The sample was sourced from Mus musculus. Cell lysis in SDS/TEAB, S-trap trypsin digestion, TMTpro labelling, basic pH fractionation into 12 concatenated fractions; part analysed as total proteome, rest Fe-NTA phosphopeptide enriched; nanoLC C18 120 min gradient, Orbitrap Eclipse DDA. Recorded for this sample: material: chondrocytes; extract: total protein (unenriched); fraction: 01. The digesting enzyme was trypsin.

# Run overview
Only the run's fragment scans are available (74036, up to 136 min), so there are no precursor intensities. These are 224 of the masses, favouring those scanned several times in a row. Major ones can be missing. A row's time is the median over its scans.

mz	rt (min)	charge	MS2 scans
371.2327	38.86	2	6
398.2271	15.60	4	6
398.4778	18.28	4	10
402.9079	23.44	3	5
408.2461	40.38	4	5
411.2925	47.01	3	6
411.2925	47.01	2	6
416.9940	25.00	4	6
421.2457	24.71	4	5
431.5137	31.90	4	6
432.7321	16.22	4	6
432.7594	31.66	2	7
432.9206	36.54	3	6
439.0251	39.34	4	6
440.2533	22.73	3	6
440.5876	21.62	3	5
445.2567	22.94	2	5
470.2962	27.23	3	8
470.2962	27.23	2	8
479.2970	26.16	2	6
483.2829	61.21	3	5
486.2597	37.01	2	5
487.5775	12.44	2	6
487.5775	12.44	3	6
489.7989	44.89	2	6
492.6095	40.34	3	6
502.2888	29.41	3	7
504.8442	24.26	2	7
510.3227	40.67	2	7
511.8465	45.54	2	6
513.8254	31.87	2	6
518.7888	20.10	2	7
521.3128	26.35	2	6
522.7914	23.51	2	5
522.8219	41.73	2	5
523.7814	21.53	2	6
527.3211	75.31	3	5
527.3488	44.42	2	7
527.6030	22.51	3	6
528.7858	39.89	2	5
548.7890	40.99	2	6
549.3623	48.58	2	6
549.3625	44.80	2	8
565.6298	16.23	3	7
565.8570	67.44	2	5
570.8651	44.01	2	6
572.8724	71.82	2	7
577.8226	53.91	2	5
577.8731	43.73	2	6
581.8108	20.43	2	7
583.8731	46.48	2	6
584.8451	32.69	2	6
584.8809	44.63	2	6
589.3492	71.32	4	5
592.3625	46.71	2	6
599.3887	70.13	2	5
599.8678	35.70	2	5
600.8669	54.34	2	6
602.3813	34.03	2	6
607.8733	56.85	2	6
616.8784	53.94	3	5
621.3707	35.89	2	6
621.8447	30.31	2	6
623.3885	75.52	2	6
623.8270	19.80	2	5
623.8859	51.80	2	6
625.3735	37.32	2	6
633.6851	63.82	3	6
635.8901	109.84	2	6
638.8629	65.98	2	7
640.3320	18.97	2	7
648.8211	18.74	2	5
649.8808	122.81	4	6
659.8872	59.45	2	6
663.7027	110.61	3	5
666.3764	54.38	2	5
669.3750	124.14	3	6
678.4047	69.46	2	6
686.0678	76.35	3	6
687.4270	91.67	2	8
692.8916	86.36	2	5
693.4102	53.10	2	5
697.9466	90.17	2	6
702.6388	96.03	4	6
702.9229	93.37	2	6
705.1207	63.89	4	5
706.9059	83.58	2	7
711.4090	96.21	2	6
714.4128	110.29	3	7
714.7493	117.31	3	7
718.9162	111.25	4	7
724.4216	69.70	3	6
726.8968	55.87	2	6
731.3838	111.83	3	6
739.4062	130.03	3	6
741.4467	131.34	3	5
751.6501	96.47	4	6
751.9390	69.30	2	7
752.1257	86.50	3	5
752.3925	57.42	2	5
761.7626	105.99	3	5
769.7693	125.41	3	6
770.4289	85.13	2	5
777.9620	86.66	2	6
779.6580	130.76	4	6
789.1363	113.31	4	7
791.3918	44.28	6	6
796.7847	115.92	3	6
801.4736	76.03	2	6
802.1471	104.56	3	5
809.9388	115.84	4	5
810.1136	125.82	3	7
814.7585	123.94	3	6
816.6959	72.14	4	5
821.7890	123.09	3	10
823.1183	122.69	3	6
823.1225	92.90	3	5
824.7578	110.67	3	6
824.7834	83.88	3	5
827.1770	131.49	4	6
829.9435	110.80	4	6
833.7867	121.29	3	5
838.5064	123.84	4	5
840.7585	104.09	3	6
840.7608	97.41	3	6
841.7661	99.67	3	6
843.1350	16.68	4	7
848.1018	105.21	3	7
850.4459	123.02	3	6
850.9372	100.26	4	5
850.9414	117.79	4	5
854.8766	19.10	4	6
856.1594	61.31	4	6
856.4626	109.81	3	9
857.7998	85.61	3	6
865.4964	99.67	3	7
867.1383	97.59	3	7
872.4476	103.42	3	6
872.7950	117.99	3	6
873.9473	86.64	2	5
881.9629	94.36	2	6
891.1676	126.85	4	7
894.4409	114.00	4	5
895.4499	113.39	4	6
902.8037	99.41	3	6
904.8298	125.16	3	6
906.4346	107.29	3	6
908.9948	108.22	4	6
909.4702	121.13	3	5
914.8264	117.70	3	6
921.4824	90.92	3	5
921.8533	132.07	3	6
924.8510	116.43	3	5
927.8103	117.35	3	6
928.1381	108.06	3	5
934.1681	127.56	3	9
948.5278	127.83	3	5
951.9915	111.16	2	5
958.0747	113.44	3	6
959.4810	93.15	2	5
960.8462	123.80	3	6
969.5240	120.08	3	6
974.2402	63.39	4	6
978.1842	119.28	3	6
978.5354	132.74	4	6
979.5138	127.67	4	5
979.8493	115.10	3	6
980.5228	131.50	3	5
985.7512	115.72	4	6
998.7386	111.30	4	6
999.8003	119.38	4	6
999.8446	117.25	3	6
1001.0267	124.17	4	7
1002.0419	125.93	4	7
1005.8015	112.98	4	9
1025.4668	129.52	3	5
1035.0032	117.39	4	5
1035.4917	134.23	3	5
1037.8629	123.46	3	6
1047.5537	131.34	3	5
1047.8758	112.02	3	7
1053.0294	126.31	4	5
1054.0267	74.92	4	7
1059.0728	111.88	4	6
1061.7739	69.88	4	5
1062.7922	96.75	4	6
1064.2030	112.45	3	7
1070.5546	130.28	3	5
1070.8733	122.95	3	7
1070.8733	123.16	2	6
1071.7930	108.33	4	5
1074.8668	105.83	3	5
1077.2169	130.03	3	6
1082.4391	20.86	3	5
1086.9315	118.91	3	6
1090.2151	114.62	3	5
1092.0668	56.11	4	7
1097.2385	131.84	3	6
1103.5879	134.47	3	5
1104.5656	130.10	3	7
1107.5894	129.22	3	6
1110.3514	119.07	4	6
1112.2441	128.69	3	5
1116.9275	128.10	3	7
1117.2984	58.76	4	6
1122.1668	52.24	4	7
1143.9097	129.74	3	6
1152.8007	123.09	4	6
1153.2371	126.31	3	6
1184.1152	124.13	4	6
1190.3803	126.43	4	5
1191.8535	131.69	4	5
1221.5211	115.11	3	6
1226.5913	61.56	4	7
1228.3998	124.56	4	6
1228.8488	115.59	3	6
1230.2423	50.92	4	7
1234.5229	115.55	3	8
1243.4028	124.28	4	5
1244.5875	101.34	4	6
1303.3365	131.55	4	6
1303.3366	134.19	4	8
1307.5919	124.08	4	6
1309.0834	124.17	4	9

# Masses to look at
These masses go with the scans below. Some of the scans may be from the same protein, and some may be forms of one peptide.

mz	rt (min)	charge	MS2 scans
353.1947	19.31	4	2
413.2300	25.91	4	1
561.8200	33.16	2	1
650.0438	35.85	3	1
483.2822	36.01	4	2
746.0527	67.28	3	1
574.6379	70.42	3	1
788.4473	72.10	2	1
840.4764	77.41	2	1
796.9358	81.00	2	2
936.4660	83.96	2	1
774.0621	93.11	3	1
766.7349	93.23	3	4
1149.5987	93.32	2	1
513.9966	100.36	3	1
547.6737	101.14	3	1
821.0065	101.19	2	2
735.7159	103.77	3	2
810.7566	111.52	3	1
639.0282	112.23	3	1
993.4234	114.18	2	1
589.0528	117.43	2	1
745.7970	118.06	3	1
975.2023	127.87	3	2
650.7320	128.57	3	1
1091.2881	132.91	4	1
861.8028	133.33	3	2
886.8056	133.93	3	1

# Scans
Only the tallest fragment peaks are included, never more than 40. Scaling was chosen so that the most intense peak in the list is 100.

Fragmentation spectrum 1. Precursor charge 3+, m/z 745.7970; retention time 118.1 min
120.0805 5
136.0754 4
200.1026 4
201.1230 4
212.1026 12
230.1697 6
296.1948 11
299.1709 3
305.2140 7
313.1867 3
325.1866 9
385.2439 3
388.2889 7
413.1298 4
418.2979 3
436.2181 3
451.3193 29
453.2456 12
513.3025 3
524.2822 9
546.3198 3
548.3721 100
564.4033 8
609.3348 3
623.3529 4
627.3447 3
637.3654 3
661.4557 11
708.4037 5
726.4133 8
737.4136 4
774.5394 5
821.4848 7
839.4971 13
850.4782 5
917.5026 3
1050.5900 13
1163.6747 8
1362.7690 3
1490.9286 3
ID: no peptide assigned

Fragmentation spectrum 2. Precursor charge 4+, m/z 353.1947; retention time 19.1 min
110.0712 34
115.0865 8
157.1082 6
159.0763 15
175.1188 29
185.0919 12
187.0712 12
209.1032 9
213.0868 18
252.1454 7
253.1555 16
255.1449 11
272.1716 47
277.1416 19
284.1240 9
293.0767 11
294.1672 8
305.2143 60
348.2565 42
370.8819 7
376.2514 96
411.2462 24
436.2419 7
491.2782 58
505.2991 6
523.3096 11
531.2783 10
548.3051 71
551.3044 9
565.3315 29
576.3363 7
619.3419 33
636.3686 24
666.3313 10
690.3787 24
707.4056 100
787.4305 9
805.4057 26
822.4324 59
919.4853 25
ID: (tmtpro)-ADPDAAHRPR - secure, 99%
Peak annotations: 707.4056 is y6 | 376.2514 is b1 | 548.3051 is y4-NH3 | 305.2143 is intact tag | 822.4324 is y7 | 491.2782 is b2 | 272.1716 is y2 | 348.2565 is a1 | 110.0712 is imm. H | 619.3419 is y5-NH3 | 565.3315 is y4 | 175.1188 is y1 | 805.4057 is y7-NH3 | 919.4853 is y8 | 636.3686 is y5 | 690.3787 is y6-NH3 | 411.2462 is y3-NH3 | 213.0868 is int. DP | 159.0763 is int. DA-CO | 185.0919 is int. DP-CO | 187.0712 is int. DA | 255.1449 is y2-NH3 | 284.1240 is int. PDA | 209.1032 is int. AH | 294.1672 is int. HR | 436.2419 is int. AAHR | 157.1082 is y1-H2O

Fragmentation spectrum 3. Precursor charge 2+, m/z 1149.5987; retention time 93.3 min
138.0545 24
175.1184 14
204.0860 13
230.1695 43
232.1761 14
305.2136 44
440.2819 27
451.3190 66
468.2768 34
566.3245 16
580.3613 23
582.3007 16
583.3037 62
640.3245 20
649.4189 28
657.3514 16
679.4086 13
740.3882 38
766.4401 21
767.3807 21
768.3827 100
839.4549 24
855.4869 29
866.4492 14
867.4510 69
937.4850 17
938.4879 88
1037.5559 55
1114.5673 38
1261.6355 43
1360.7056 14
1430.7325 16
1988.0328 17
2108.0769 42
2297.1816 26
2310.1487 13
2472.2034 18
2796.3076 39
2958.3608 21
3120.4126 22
ID: (tmtpro)-YDGQVAVFGSDFQEK(tmtpro) - secure, 99%
Peak annotations: 768.3827 is b4 | 938.4879 is b6 | 867.4510 is b5 | 451.3190 is y1 | 583.3037 is b2 | 1037.5559 is b7 | 305.2136 is intact tag | 1261.6355 is y8 | 740.3882 is a4 | 1114.5673 is y7 | 468.2768 is b1 | 855.4869 is y4 | 440.2819 is a1 | 839.4549 is a5 | 580.3613 is y2 | 640.3245 is b3 | 1360.7056 is y9

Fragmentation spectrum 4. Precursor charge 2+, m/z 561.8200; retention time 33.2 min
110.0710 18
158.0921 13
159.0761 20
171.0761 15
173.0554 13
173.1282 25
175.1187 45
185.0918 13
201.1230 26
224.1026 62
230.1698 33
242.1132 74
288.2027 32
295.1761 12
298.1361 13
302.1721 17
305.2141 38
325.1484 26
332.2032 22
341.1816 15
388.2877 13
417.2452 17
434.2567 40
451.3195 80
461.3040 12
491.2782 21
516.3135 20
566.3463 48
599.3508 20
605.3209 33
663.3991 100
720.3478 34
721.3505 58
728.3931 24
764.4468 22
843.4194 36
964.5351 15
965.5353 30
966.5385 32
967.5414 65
ID: GTTVTPDK(tmtpro) - secure, 99%
Peak annotations: 663.3991 is y3 | 451.3195 is y1 | 242.1132 is b3-H2O | 566.3463 is y2 | 305.2141 is intact tag | 764.4468 is y4 | 159.0761 is b2 | 302.1721 is int. TTV | 341.1816 is b4-H2O

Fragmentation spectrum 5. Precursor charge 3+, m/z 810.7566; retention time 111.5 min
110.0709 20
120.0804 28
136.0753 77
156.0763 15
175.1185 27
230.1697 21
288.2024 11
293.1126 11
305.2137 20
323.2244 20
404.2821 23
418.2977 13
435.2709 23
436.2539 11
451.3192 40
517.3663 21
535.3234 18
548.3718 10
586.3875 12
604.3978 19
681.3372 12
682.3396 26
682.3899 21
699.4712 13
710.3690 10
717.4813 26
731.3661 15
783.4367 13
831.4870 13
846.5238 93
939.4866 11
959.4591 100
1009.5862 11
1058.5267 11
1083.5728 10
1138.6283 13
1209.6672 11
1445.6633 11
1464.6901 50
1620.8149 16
ID: (tmtpro)-VISLEYEAYVPMAENEIR - secure, 99%
Peak annotations: 959.4591 is y8 | 846.5238 is b5 | 136.0753 is imm. Y | 175.1185 is y1 | 717.4813 is b4 | 404.2821 is b1 | 517.3663 is b2 | 305.2137 is intact tag | 604.3978 is b3 | 731.3661 is y6 | 699.4712 is b4-H2O | 1138.6283 is b7 | 586.3875 is b3-H2O | 293.1126 is int. EY | 288.2024 is y2 | 1058.5267 is y9 | 1209.6672 is b8 | 1009.5862 is b6

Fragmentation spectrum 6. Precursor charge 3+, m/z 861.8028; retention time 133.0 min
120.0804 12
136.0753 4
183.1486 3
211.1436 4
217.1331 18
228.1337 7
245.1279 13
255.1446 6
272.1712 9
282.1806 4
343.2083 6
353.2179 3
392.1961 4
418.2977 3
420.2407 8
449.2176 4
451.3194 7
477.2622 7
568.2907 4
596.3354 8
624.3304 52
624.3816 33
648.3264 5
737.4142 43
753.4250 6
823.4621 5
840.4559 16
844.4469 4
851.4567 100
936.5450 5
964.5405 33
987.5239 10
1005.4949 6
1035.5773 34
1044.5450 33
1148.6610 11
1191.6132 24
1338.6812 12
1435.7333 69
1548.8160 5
ID: (tmtpro)-N(deam)GFLNLALPFFGFSEPLAAPR - secure, 99%
Peak annotations: 851.4567 is b5 | 1435.7333 is y13 | 624.3304 is b3 | 737.4142 is b4 | 1035.5773 is b7 | 1044.5450 is y10 | 964.5405 is b6 | 624.3816 is y6 | 1191.6132 is y11 | 217.1331 is int. PF-CO | 840.4559 is y8 | 245.1279 is int. PF | 1338.6812 is y12 | 120.0804 is imm. F | 1148.6610 is b8 | 987.5239 is y9 | 272.1712 is y2 | 596.3354 is a3 | 420.2407 is b1 | 228.1337 is int. LN | 477.2622 is b2 | 255.1446 is y2-NH3 | 753.4250 is y7 | 343.2083 is y3 | 1548.8160 is y14 | 823.4621 is a5 | 936.5450 is a6 | 282.1806 is int. ALP | 449.2176 is int. PFFG | 392.1961 is int. PFF | 211.1436 is int. LP | 353.2179 is int. PLAA | 183.1486 is int. LP-CO

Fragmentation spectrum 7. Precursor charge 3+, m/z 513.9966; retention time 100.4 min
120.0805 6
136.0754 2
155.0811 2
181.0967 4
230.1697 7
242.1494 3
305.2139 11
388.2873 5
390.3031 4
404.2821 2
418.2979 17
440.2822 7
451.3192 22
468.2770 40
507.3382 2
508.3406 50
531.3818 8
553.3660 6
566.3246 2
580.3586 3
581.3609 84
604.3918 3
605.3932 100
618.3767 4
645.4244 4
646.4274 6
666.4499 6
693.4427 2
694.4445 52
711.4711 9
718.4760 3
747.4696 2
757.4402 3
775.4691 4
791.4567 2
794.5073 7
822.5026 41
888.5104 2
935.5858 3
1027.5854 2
ID: (tmtpro)-YLLQLPGK(tmtpro) - secure, 99%
Peak annotations: 605.3932 is y3 | 581.3609 is b2 | 694.4445 is b3 | 508.3406 is y2 | 822.5026 is b4 | 468.2770 is b1 | 451.3192 is y1 | 305.2139 is intact tag | 440.2822 is a1 | 794.5073 is a4 | 553.3660 is a2 | 666.4499 is a3 | 718.4760 is y4 | 242.1494 is int. LQ | 935.5858 is b5 | 136.0754 is imm. Y | 155.0811 is int. PG

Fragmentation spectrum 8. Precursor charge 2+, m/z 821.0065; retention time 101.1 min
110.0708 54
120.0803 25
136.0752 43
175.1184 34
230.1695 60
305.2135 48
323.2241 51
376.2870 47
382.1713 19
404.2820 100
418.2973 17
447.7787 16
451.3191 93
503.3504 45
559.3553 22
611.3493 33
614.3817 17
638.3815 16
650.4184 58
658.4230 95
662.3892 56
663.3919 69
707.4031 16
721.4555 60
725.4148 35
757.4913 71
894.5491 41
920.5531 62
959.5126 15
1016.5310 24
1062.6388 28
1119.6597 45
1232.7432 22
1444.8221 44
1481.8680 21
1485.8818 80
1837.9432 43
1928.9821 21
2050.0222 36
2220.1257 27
ID: (tmtpro)-VVFAPVIC(cam)K(tmtpro) - secure, 99%
Peak annotations: 404.2820 is b1 | 451.3191 is y1 | 920.5531 is y5 | 721.4555 is b4 | 650.4184 is b3 | 305.2135 is intact tag | 376.2870 is a1 | 503.3504 is b2 | 611.3493 is y2 | 120.0803 is imm. F | 707.4031 is y3-NH3

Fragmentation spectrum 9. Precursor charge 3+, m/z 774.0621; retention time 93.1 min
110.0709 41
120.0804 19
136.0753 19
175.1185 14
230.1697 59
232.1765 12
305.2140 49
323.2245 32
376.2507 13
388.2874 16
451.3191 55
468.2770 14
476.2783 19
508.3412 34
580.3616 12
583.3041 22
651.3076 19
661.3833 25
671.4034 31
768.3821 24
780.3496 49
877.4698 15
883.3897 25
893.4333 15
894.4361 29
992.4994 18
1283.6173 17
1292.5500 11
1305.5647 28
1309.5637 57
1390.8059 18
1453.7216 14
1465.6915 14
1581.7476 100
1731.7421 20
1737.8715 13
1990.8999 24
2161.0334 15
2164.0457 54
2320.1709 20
Compared with scan 3, this peptide measures about 21.98 Da heavier. Recurring here: scan 3's b1, b2, b4, y1 and y2. Moved by the same mass: that scan's y8 to 1283.6173.
ID: (tmtpro)-YDGQVAVFGSDFQEK(tmtpro) plus a sodium ion in place of a proton (+21.982 Da), site not determined - probable, 90%
Peak annotations: 451.3191 is y1 | 305.2140 is intact tag | 768.3821 is b4 | 583.3041 is b2 | 2320.1709 is precursor | 120.0804 is imm. F | 136.0753 is imm. Y | 992.4994 is y5 | 1283.6173 is y8 | 468.2770 is b1 | 1453.7216 is y10 | 1465.6915 is b11 | 1737.8715 is y13 | 580.3616 is y2

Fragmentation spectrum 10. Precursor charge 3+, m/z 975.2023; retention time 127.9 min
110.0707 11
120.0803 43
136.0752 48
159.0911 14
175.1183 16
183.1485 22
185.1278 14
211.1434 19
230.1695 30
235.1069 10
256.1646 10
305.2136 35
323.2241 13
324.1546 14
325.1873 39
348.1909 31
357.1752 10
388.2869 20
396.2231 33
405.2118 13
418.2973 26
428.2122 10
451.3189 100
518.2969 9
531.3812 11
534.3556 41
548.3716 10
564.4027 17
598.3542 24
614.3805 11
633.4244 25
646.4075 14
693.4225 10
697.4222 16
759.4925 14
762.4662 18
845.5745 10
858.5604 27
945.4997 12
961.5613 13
ID: LAYVAAGDLAPINAFIGGLAAQEVM(ox)K(tmtpro) - probable, 90%
Peak annotations: 451.3189 is y1 | 136.0752 is imm. Y | 120.0803 is imm. F | 534.3556 is y2-CH4SO | 325.1873 is int. PIN | 305.2136 is intact tag | 396.2231 is int. APIN | 348.1909 is b3 | 633.4244 is y3-CH4SO | 598.3542 is y2 | 762.4662 is y4-CH4SO | 697.4222 is y3 | 185.1278 is b2 | 405.2118 is int. AYVA | 961.5613 is y6-CH4SO | 945.4997 is b10 | 357.1752 is int. QEV | 428.2122 is int. AQEV | 256.1646 is int. LAA | 518.2969 is b5

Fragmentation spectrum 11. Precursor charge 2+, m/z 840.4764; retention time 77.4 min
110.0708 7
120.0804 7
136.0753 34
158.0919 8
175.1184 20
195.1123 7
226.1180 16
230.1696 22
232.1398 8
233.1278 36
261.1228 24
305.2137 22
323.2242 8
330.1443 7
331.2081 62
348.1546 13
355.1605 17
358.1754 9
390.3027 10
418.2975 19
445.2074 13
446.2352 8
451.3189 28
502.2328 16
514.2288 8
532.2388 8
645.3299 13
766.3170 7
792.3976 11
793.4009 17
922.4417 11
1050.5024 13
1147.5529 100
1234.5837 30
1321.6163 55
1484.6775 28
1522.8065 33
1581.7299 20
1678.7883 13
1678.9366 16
ID: (tmtpro)-EQEYYLVK(tmtpro) - uncertain, 55%; alternatively (tmtpro)-LSYK(tmtpro)EAM(ox)GR as its M+1 isotope - outside chance, 10%
Peak annotations for the first candidate: 136.0753 is imm. Y | 451.3189 is y1 | 305.2137 is intact tag

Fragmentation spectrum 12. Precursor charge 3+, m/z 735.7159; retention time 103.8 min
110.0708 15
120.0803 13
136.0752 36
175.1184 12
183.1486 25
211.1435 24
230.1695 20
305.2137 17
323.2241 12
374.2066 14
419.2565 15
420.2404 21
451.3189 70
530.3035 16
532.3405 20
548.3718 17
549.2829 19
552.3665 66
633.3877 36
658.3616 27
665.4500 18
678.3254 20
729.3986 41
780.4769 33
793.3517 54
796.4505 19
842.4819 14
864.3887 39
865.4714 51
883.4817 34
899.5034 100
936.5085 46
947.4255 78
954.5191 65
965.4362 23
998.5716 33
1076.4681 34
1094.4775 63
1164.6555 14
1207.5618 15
ID: (tmtpro)-N(deam)EEDATELVGLAQAVNAR - secure, 98%
Peak annotations: 899.5034 is y9 | 947.4255 is b6-H2O | 1094.4775 is b7 | 793.3517 is b4 | 729.3986 is y7 | 864.3887 is b5 | 1076.4681 is b7-H2O | 998.5716 is y10 | 658.3616 is y6 | 965.4362 is b6 | 420.2404 is b1 | 678.3254 is b3 | 549.2829 is b2 | 305.2137 is intact tag | 530.3035 is y5 | 1207.5618 is b8 | 842.4819 is y8 | 175.1184 is y1

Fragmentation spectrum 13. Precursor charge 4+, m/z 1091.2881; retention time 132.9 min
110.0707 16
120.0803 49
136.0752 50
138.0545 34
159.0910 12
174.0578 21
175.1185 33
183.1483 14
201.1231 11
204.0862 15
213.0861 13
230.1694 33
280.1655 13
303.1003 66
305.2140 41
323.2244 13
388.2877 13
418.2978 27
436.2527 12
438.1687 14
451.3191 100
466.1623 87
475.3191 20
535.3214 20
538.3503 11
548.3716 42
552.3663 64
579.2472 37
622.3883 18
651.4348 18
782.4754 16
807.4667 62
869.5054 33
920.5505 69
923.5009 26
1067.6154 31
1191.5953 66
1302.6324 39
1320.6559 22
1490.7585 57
ID: (tmtpro)-GLFGQLFC(cam)DFGEEMVLTDSNGEQPLSAM(ox)VSMVTK(tmtpro) - uncertain, 60%; alternatively (tmtpro)-GLFGQLFC(cam)DFGEEM(ox)VLTDSNGEQPLSAMVSMVTK(tmtpro) - outside chance, 25%
Peak annotations for the first candidate: 451.3191 is y1 | 920.5505 is b6 | 552.3663 is y2 | 807.4667 is b5 | 120.0803 is imm. F | 305.2140 is intact tag | 869.5054 is y5 | 1067.6154 is b7 | 475.3191 is b2 | 651.4348 is y3 | 622.3883 is b3 | 782.4754 is y4

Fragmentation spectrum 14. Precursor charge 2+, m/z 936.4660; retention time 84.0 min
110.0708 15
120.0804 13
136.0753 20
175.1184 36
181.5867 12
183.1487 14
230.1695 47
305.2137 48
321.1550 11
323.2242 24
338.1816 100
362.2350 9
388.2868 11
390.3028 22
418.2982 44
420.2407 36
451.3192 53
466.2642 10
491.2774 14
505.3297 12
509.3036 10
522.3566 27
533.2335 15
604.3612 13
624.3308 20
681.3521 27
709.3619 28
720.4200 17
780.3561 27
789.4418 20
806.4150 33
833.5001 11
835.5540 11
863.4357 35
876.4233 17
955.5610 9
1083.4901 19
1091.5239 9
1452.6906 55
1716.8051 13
ID: (tmtpro)-N(deam)ALANPLYC(cam)PDYR - secure, 99%
Peak annotations: 338.1816 is y2 | 1452.6906 is y12 | 305.2137 is intact tag | 420.2407 is b1 | 175.1184 is y1 | 136.0753 is imm. Y | 789.4418 is b5 | 1083.4901 is y8 | 533.2335 is y4-NH3 | 491.2774 is b2 | 604.3612 is b3 | 321.1550 is y2-NH3

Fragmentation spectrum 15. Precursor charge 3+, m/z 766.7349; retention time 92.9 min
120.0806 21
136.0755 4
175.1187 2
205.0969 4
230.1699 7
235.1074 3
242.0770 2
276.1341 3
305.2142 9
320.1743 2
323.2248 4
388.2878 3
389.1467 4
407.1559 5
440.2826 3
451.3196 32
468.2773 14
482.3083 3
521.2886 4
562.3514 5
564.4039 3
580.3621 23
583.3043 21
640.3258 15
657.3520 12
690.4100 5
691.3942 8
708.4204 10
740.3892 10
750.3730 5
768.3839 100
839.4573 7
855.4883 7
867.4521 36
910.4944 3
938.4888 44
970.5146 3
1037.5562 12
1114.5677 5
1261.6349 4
Same neutral mass as scan 3, in a different charge state and at about the same time. The peaks in common include that scan's b5, b6, b7, y1, y2, y4, y7 and y8.
ID: (tmtpro)-YDGQVAVFGSDFQEK(tmtpro) - secure, 99%
Peak annotations: 768.3839 is b4 | 938.4888 is b6 | 867.4521 is b5 | 451.3196 is y1 | 580.3621 is y2 | 583.3043 is b2 | 120.0806 is imm. F | 640.3258 is b3 | 468.2773 is b1 | 1037.5562 is b7 | 740.3892 is a4 | 708.4204 is y3 | 305.2142 is intact tag | 691.3942 is y3-NH3 | 855.4883 is y4 | 839.4573 is a5 | 1114.5677 is y7 | 407.1559 is int. FGSD | 690.4100 is y3-H2O | 750.3730 is b4-H2O | 562.3514 is y2-H2O | 136.0755 is imm. Y | 205.0969 is int. FG | 1261.6349 is y8 | 970.5146 is y5 | 276.1341 is int. FQ | 910.4944 is a6 | 440.2826 is a1

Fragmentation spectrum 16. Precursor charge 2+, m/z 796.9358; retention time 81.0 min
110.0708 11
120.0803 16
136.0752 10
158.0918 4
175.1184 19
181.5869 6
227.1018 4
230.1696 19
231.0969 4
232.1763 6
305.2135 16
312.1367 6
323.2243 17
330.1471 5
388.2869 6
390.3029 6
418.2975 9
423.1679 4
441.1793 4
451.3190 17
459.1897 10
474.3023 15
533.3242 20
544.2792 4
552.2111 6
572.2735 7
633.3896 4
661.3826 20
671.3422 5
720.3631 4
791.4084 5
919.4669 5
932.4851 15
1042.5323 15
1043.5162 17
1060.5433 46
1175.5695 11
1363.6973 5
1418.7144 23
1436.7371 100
ID: (tmtpro)-LDQPMTEIVSR - secure, 99%
Peak annotations: 1060.5433 is y9 | 661.3826 is b3 | 533.3242 is b2 | 175.1184 is y1 | 1043.5162 is y9-NH3 | 305.2135 is intact tag | 474.3023 is y4 | 932.4851 is y8 | 1042.5323 is y9-H2O | 1175.5695 is y10 | 459.1897 is int. PMTE | 418.2975 is b1 | 572.2735 is int. PMTEI | 390.3029 is a1 | 312.1367 is int. PMT-H2O | 330.1471 is int. PMT | 671.3422 is int. PMTEIV | 633.3896 is a3 | 158.0918 is y1-NH3

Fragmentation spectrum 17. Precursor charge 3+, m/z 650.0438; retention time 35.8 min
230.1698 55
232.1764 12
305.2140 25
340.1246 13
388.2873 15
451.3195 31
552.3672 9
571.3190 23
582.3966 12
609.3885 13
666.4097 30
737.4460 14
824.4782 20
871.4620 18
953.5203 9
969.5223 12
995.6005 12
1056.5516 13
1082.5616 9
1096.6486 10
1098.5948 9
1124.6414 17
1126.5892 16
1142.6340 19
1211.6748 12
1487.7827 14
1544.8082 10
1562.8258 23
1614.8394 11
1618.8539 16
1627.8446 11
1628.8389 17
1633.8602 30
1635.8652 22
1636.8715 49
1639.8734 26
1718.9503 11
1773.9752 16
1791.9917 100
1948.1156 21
ID: (tmtpro)-K(tmtpro)EEESAGGTK(tmtpro) - secure, 99%
Peak annotations: 451.3195 is y1 | 666.4097 is y4 | 305.2140 is intact tag | 1948.1156 is precursor | 824.4782 is y6 | 1124.6414 is b4 | 737.4460 is y5 | 609.3885 is y3 | 1211.6748 is b5 | 995.6005 is b3 | 1096.6486 is a4 | 552.3672 is y2 | 953.5203 is y7 | 1082.5616 is y8

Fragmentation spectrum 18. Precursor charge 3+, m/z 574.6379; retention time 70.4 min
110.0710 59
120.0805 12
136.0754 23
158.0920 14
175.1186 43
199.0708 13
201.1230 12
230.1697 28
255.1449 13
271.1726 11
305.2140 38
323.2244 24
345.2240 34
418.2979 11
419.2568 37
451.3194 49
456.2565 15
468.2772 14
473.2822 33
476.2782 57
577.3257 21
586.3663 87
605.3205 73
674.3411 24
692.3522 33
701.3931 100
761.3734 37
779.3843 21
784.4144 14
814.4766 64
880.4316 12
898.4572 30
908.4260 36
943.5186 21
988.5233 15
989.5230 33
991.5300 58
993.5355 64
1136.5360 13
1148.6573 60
ID: (tmtpro)-NGESSELDLQGIR - secure, 99%
Peak annotations: 701.3931 is y6 | 586.3663 is y5 | 605.3205 is b3 | 814.4766 is y7 | 476.2782 is b2 | 175.1186 is y1 | 305.2140 is intact tag | 419.2568 is b1 | 761.3734 is b5-H2O | 908.4260 is b6 | 345.2240 is y3 | 473.2822 is y4 | 692.3522 is b4 | 674.3411 is b4-H2O | 577.3257 is a3 | 943.5186 is y8 | 779.3843 is b5 | 456.2565 is y4-NH3 | 158.0920 is y1-NH3 | 1136.5360 is b8 | 880.4316 is a6 | 271.1726 is y2-NH3

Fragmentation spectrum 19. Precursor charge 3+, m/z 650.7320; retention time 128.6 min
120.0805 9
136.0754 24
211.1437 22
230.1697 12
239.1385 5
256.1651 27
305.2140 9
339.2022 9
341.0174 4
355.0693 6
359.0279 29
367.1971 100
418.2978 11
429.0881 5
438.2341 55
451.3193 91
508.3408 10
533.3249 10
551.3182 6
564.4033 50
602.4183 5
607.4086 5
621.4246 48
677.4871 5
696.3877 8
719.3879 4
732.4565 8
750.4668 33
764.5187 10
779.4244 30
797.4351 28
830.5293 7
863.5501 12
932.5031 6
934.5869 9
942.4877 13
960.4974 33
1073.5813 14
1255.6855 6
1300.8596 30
ID: (tmtpro)-LDYTYLISILK(tmtpro) - secure, 99%
Peak annotations: 451.3193 is y1 | 564.4033 is y2 | 960.4974 is b5 | 779.4244 is b4-H2O | 797.4351 is b4 | 136.0754 is imm. Y | 1073.5813 is b6 | 942.4877 is b5-H2O | 418.2978 is b1 | 764.5187 is y4 | 533.3249 is b2 | 305.2140 is intact tag | 696.3877 is b3 | 1255.6855 is b8-H2O | 932.5031 is a5 | 677.4871 is y3

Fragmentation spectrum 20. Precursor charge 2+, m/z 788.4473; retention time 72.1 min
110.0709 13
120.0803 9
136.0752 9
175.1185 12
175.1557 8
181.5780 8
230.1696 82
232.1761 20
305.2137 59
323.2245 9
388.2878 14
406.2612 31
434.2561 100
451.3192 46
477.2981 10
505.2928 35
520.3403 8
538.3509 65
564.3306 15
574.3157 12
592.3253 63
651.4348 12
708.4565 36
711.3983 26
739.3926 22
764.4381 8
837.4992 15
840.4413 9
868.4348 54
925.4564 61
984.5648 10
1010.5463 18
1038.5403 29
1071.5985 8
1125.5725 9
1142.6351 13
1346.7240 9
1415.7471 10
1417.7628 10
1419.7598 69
ID: (tmtpro)-EASFEGISK(tmtpro) - secure, 99%
Peak annotations: 434.2561 is b1 | 538.3509 is y2 | 592.3253 is b3 | 925.4564 is b6 | 305.2137 is intact tag | 868.4348 is b5 | 451.3192 is y1 | 708.4565 is y4 | 505.2928 is b2 | 406.2612 is a1 | 1038.5403 is b7 | 711.3983 is a4 | 739.3926 is b4 | 1010.5463 is a7 | 564.3306 is a3 | 837.4992 is y5 | 1142.6351 is y8 | 651.4348 is y3 | 574.3157 is b3-H2O | 984.5648 is y6 | 477.2981 is a2 | 840.4413 is a5 | 120.0803 is imm. F | 1125.5725 is b8 | 1071.5985 is y7 | 520.3403 is y2-H2O

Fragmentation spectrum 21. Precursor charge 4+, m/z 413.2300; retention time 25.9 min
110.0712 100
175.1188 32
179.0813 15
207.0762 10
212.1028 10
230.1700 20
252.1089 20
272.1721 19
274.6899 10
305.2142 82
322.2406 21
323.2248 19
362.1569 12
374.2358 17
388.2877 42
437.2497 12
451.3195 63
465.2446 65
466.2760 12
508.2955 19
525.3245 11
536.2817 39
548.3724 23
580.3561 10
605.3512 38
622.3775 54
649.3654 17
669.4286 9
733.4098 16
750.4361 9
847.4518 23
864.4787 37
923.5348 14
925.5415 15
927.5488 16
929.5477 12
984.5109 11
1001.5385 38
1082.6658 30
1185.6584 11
ID: (tmtpro)-C(cam)ALHNQPPRPR - secure, 99%
Peak annotations: 110.0712 is imm. H | 305.2142 is intact tag | 465.2446 is b1 | 622.3775 is y5 | 536.2817 is b2 | 1001.5385 is y8 | 605.3512 is y5-NH3 | 864.4787 is y7 | 175.1188 is y1 | 847.4518 is y7-NH3 | 252.1089 is int. HN | 272.1721 is y2 | 649.3654 is b3 | 733.4098 is y6-NH3 | 437.2497 is a1 | 1185.6584 is y10 | 984.5109 is y8-NH3 | 525.3245 is y4 | 750.4361 is y6

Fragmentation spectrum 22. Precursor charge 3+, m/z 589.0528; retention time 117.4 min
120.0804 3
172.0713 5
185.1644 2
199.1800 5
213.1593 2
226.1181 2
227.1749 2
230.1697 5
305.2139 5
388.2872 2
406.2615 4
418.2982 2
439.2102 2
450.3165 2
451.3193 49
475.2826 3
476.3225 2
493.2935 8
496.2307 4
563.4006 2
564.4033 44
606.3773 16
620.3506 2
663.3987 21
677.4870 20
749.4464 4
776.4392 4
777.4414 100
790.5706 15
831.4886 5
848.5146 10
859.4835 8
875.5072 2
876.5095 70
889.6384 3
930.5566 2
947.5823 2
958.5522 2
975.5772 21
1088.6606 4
ID: (tmtpro)-TSLGNVVLLLK(tmtpro) - secure, 99%
Peak annotations: 777.4414 is b5 | 876.5095 is b6 | 451.3193 is y1 | 564.4033 is y2 | 975.5772 is b7 | 663.3987 is b4 | 677.4870 is y3 | 606.3773 is b3 | 790.5706 is y4 | 848.5146 is a6 | 859.4835 is b6-NH3 | 493.2935 is b2 | 172.0713 is int. GN | 305.2139 is intact tag | 199.1800 is int. LL-CO | 1088.6606 is b8 | 749.4464 is a5 | 406.2615 is b1 | 475.2826 is b2-H2O | 889.6384 is y5 | 227.1749 is int. LL | 213.1593 is int. VL | 958.5522 is b7-NH3 | 947.5823 is a7 | 185.1644 is int. VL-CO

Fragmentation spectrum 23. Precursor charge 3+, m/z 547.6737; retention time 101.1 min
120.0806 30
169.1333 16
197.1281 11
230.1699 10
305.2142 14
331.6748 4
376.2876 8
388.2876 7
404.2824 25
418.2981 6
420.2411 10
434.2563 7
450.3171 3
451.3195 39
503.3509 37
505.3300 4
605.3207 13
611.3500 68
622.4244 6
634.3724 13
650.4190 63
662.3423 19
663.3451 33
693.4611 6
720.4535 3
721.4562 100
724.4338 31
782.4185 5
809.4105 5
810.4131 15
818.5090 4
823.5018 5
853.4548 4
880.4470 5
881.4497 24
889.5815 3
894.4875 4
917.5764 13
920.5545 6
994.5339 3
Same neutral mass as scan 8, in a different charge state and at about the same time. The peaks in common include that scan's b1, b2, b3, b4, y1, y2 and y5.
ID: (tmtpro)-VVFAPVIC(cam)K(tmtpro) - secure, 99%
Peak annotations: 721.4562 is b4 | 611.3500 is y2 | 650.4190 is b3 | 451.3195 is y1 | 503.3509 is b2 | 724.4338 is y3 | 120.0806 is imm. F | 404.2824 is b1 | 169.1333 is int. PV-CO | 305.2142 is intact tag | 917.5764 is b6 | 197.1281 is int. PV | 376.2876 is a1 | 622.4244 is a3 | 920.5545 is y5 | 693.4611 is a4 | 823.5018 is y4 | 818.5090 is b5 | 889.5815 is a6

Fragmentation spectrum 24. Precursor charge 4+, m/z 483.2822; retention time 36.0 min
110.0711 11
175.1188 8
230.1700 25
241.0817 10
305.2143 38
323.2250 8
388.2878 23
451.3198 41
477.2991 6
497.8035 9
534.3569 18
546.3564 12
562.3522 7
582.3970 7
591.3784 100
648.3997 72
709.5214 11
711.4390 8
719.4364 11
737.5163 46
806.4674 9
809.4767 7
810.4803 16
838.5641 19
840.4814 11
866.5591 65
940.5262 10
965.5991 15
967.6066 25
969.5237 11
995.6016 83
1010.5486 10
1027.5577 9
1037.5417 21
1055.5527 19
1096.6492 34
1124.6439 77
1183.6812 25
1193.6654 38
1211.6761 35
Against scan 17, this peptide measures about 18.01 Da lighter. The peaks in common include scan 17's b3, b4, b5 and y1. Shifted by that mass: that scan's y2 to 534.3569, y3 to 591.3784, y4 to 648.3997, y5 to 719.4364, y6 to 806.4674.
ID: (tmtpro)-K(tmtpro)EEESAGGT(-h2o)K(tmtpro) - probable, 90%
Peak annotations: 591.3784 is y3 | 995.6016 is b3 | 1124.6439 is b4 | 648.3997 is y4 | 866.5591 is b2 | 737.5163 is b1 | 451.3198 is y1 | 1193.6654 is b5-H2O | 305.2143 is intact tag | 1211.6761 is b5 | 1096.6492 is a4 | 967.6066 is a3 | 1183.6812 is a5 | 838.5641 is a2 | 534.3569 is y2 | 719.4364 is y5 | 709.5214 is a1 | 806.4674 is y6

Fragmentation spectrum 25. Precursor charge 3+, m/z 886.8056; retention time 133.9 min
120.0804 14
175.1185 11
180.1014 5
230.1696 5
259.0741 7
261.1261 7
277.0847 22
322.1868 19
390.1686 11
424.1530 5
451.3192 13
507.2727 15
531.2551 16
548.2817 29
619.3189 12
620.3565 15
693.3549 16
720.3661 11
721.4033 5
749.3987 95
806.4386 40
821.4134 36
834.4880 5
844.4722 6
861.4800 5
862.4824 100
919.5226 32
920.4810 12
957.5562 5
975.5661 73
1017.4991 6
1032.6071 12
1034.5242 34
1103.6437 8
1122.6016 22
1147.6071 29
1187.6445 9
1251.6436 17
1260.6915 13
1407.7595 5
ID: (tmtpro)-SDIEILM(ox)EFLLNVTTAPEFR - secure, 99%
Peak annotations: 862.4824 is b5 | 749.3987 is b4 | 975.5661 is b6 | 821.4134 is y7 | 1034.5242 is y9 | 548.2817 is y4 | 1147.6071 is y10 | 1122.6016 is b7 | 277.0847 is int. M(ox)E | 322.1868 is y2 | 1251.6436 is b8 | 531.2551 is y4-NH3 | 507.2727 is b2 | 620.3565 is b3 | 120.0804 is imm. F | 1260.6915 is y11 | 920.4810 is y8 | 619.3189 is y5 | 390.1686 is int. LM(ox)E | 720.3661 is y6 | 175.1185 is y1 | 1187.6445 is b8-CH4SO | 259.0741 is int. M(ox)E-H2O | 261.1261 is int. LM(ox) | 844.4722 is b5-H2O | 1017.4991 is y9-NH3 | 957.5562 is b6-H2O | 424.1530 is int. M(ox)EF | 721.4033 is a4 | 1407.7595 is y12 | 834.4880 is a5

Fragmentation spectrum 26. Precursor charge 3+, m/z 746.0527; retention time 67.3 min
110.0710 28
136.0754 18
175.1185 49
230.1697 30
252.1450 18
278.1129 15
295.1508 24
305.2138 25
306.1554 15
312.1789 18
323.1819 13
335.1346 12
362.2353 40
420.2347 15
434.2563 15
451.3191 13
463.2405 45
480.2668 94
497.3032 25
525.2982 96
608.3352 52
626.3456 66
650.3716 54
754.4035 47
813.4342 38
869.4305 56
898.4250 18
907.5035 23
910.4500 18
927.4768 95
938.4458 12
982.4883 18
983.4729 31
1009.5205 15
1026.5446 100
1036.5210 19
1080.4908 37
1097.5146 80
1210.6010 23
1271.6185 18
ID: (tmtpro)-GYTQDNNIVNYGIPAHR - secure, 99%
Peak annotations: 1026.5446 is y9 | 525.2982 is b2 | 927.4768 is y8 | 480.2668 is y4 | 1097.5146 is b7 | 626.3456 is b3 | 869.4305 is b5 | 650.3716 is y6 | 608.3352 is b3-H2O | 175.1185 is y1 | 754.4035 is b4 | 463.2405 is y4-NH3 | 362.2353 is b1 | 813.4342 is y7 | 1080.4908 is b7-NH3 | 983.4729 is b6 | 110.0710 is imm. H | 305.2138 is intact tag | 497.3032 is a2 | 295.1508 is y2-NH3 | 1210.6010 is b8 | 910.4500 is y8-NH3 | 312.1789 is y2 | 136.0754 is imm. Y | 1009.5205 is y9-NH3 | 278.1129 is int. NY | 306.1554 is int. PAH | 335.1346 is int. NYG

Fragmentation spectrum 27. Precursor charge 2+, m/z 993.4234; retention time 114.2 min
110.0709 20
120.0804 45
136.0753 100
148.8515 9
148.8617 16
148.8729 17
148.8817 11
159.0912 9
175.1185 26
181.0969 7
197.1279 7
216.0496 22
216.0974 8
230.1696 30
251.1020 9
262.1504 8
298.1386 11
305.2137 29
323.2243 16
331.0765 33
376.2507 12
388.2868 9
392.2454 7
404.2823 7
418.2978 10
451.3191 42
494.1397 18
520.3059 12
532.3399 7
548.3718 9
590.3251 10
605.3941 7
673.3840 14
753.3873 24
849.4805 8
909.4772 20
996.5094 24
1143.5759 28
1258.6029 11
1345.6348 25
ID: unknown

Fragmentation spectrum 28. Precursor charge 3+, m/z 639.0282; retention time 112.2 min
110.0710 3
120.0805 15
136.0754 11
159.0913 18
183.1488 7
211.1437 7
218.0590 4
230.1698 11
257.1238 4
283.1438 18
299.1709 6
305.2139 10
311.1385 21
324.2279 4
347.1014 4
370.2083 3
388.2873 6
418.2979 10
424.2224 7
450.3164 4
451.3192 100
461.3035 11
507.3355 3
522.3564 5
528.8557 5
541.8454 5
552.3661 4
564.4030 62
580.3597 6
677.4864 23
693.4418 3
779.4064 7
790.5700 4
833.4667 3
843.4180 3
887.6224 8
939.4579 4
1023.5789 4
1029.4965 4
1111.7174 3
ID: YFLVGAGAIGC(cam)ELLK(tmtpro) - secure, 99%
Peak annotations: 451.3192 is y1 | 564.4030 is y2 | 677.4864 is y3 | 311.1385 is b2 | 283.1438 is a2 | 120.0805 is imm. F | 136.0754 is imm. Y | 305.2139 is intact tag | 424.2224 is b3 | 779.4064 is b8 | 299.1709 is int. GAIG | 257.1238 is int. GAGA | 1023.5789 is y6 | 218.0590 is int. GC(cam) | 347.1014 is int. GC(cam)E

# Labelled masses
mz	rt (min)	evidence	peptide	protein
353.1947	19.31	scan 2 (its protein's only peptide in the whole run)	(tmtpro)-ADPDAAHRPR	Alkbh5 (rests on one peptide)
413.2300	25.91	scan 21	(tmtpro)-C(cam)ALHNQPPRPR	Uba1
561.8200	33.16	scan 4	GTTVTPDK(tmtpro)	Adrm1
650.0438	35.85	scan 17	(tmtpro)-K(tmtpro)EEESAGGTK(tmtpro)	Ube2m
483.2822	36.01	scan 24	(tmtpro)-K(tmtpro)EEESAGGT(-h2o)K(tmtpro)	Ube2m
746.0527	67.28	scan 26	(tmtpro)-GYTQDNNIVNYGIPAHR	Ltbp3
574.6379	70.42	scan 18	(tmtpro)-NGESSELDLQGIR	Cnpy2
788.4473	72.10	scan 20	(tmtpro)-EASFEGISK(tmtpro)	Pepd
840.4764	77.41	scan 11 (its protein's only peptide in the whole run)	(tmtpro)-EQEYYLVK(tmtpro) (uncertain)	Suv39h1, if the peptide is right (rests on one peptide)
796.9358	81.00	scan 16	(tmtpro)-LDQPMTEIVSR	Uba1
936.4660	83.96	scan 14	(tmtpro)-N(deam)ALANPLYC(cam)PDYR	Uqcrc2
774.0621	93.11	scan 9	(tmtpro)-YDGQVAVFGSDFQEK(tmtpro) with a sodium ion in place of a proton (+21.982 Da) (unlocalised)	Uba1
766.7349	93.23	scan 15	(tmtpro)-YDGQVAVFGSDFQEK(tmtpro)	Uba1
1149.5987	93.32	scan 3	(tmtpro)-YDGQVAVFGSDFQEK(tmtpro)	Uba1
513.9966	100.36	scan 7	(tmtpro)-YLLQLPGK(tmtpro)	Ggps1
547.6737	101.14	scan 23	(tmtpro)-VVFAPVIC(cam)K(tmtpro)	Ltbp3
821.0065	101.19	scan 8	(tmtpro)-VVFAPVIC(cam)K(tmtpro)	Ltbp3
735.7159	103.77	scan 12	(tmtpro)-N(deam)EEDATELVGLAQAVNAR	Uba1
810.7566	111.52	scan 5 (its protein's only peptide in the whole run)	(tmtpro)-VISLEYEAYVPMAENEIR	Mocs2 (rests on one peptide)
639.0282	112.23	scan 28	YFLVGAGAIGC(cam)ELLK(tmtpro)	Uba1 (or a close relative)
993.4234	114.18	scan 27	not assigned	-
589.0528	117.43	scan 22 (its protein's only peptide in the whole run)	(tmtpro)-TSLGNVVLLLK(tmtpro)	Dhx16 (rests on one peptide)
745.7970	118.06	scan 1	not assigned	-
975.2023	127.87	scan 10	LAYVAAGDLAPINAFIGGLAAQEVM(ox)K(tmtpro)	Uba1
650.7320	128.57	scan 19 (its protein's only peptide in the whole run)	(tmtpro)-LDYTYLISILK(tmtpro)	Ptcd1 (rests on one peptide)
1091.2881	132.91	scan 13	(tmtpro)-GLFGQLFC(cam)DFGEEMVLTDSNGEQPLSAM(ox)VSMVTK(tmtpro) (site uncertain)	Uba1
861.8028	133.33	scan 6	(tmtpro)-N(deam)GFLNLALPFFGFSEPLAAPR	Uba1
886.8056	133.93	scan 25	(tmtpro)-SDIEILM(ox)EFLLNVTTAPEFR	Uqcrc2

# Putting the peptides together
- Scans 3, 6, 9, 10, 12, 13, 15, 16, 21 and 28: 8 peptides of Ubiquitin-like modifier-activating enzyme 1 (Uba1, Q02053). These scans cover residues 193-226, 340-368, 386-411, 451-465, 471-485, 924-944 and 1011-1021 of its 1058 residues. 1 of the peptides could also come from a close relative.
- Scans 8, 23 and 26: 2 peptides of Latent-transforming growth factor beta-binding protein 3 (Ltbp3, Q61810). These scans cover residues 61-69 and 973-989 of its 1253 residues.
- Scans 14 and 25: 2 peptides of Cytochrome b-c1 complex subunit 2, mitochondrial (Uqcrc2, Q9DB77). These scans cover residues 128-147 and 184-196 of its 453 residues.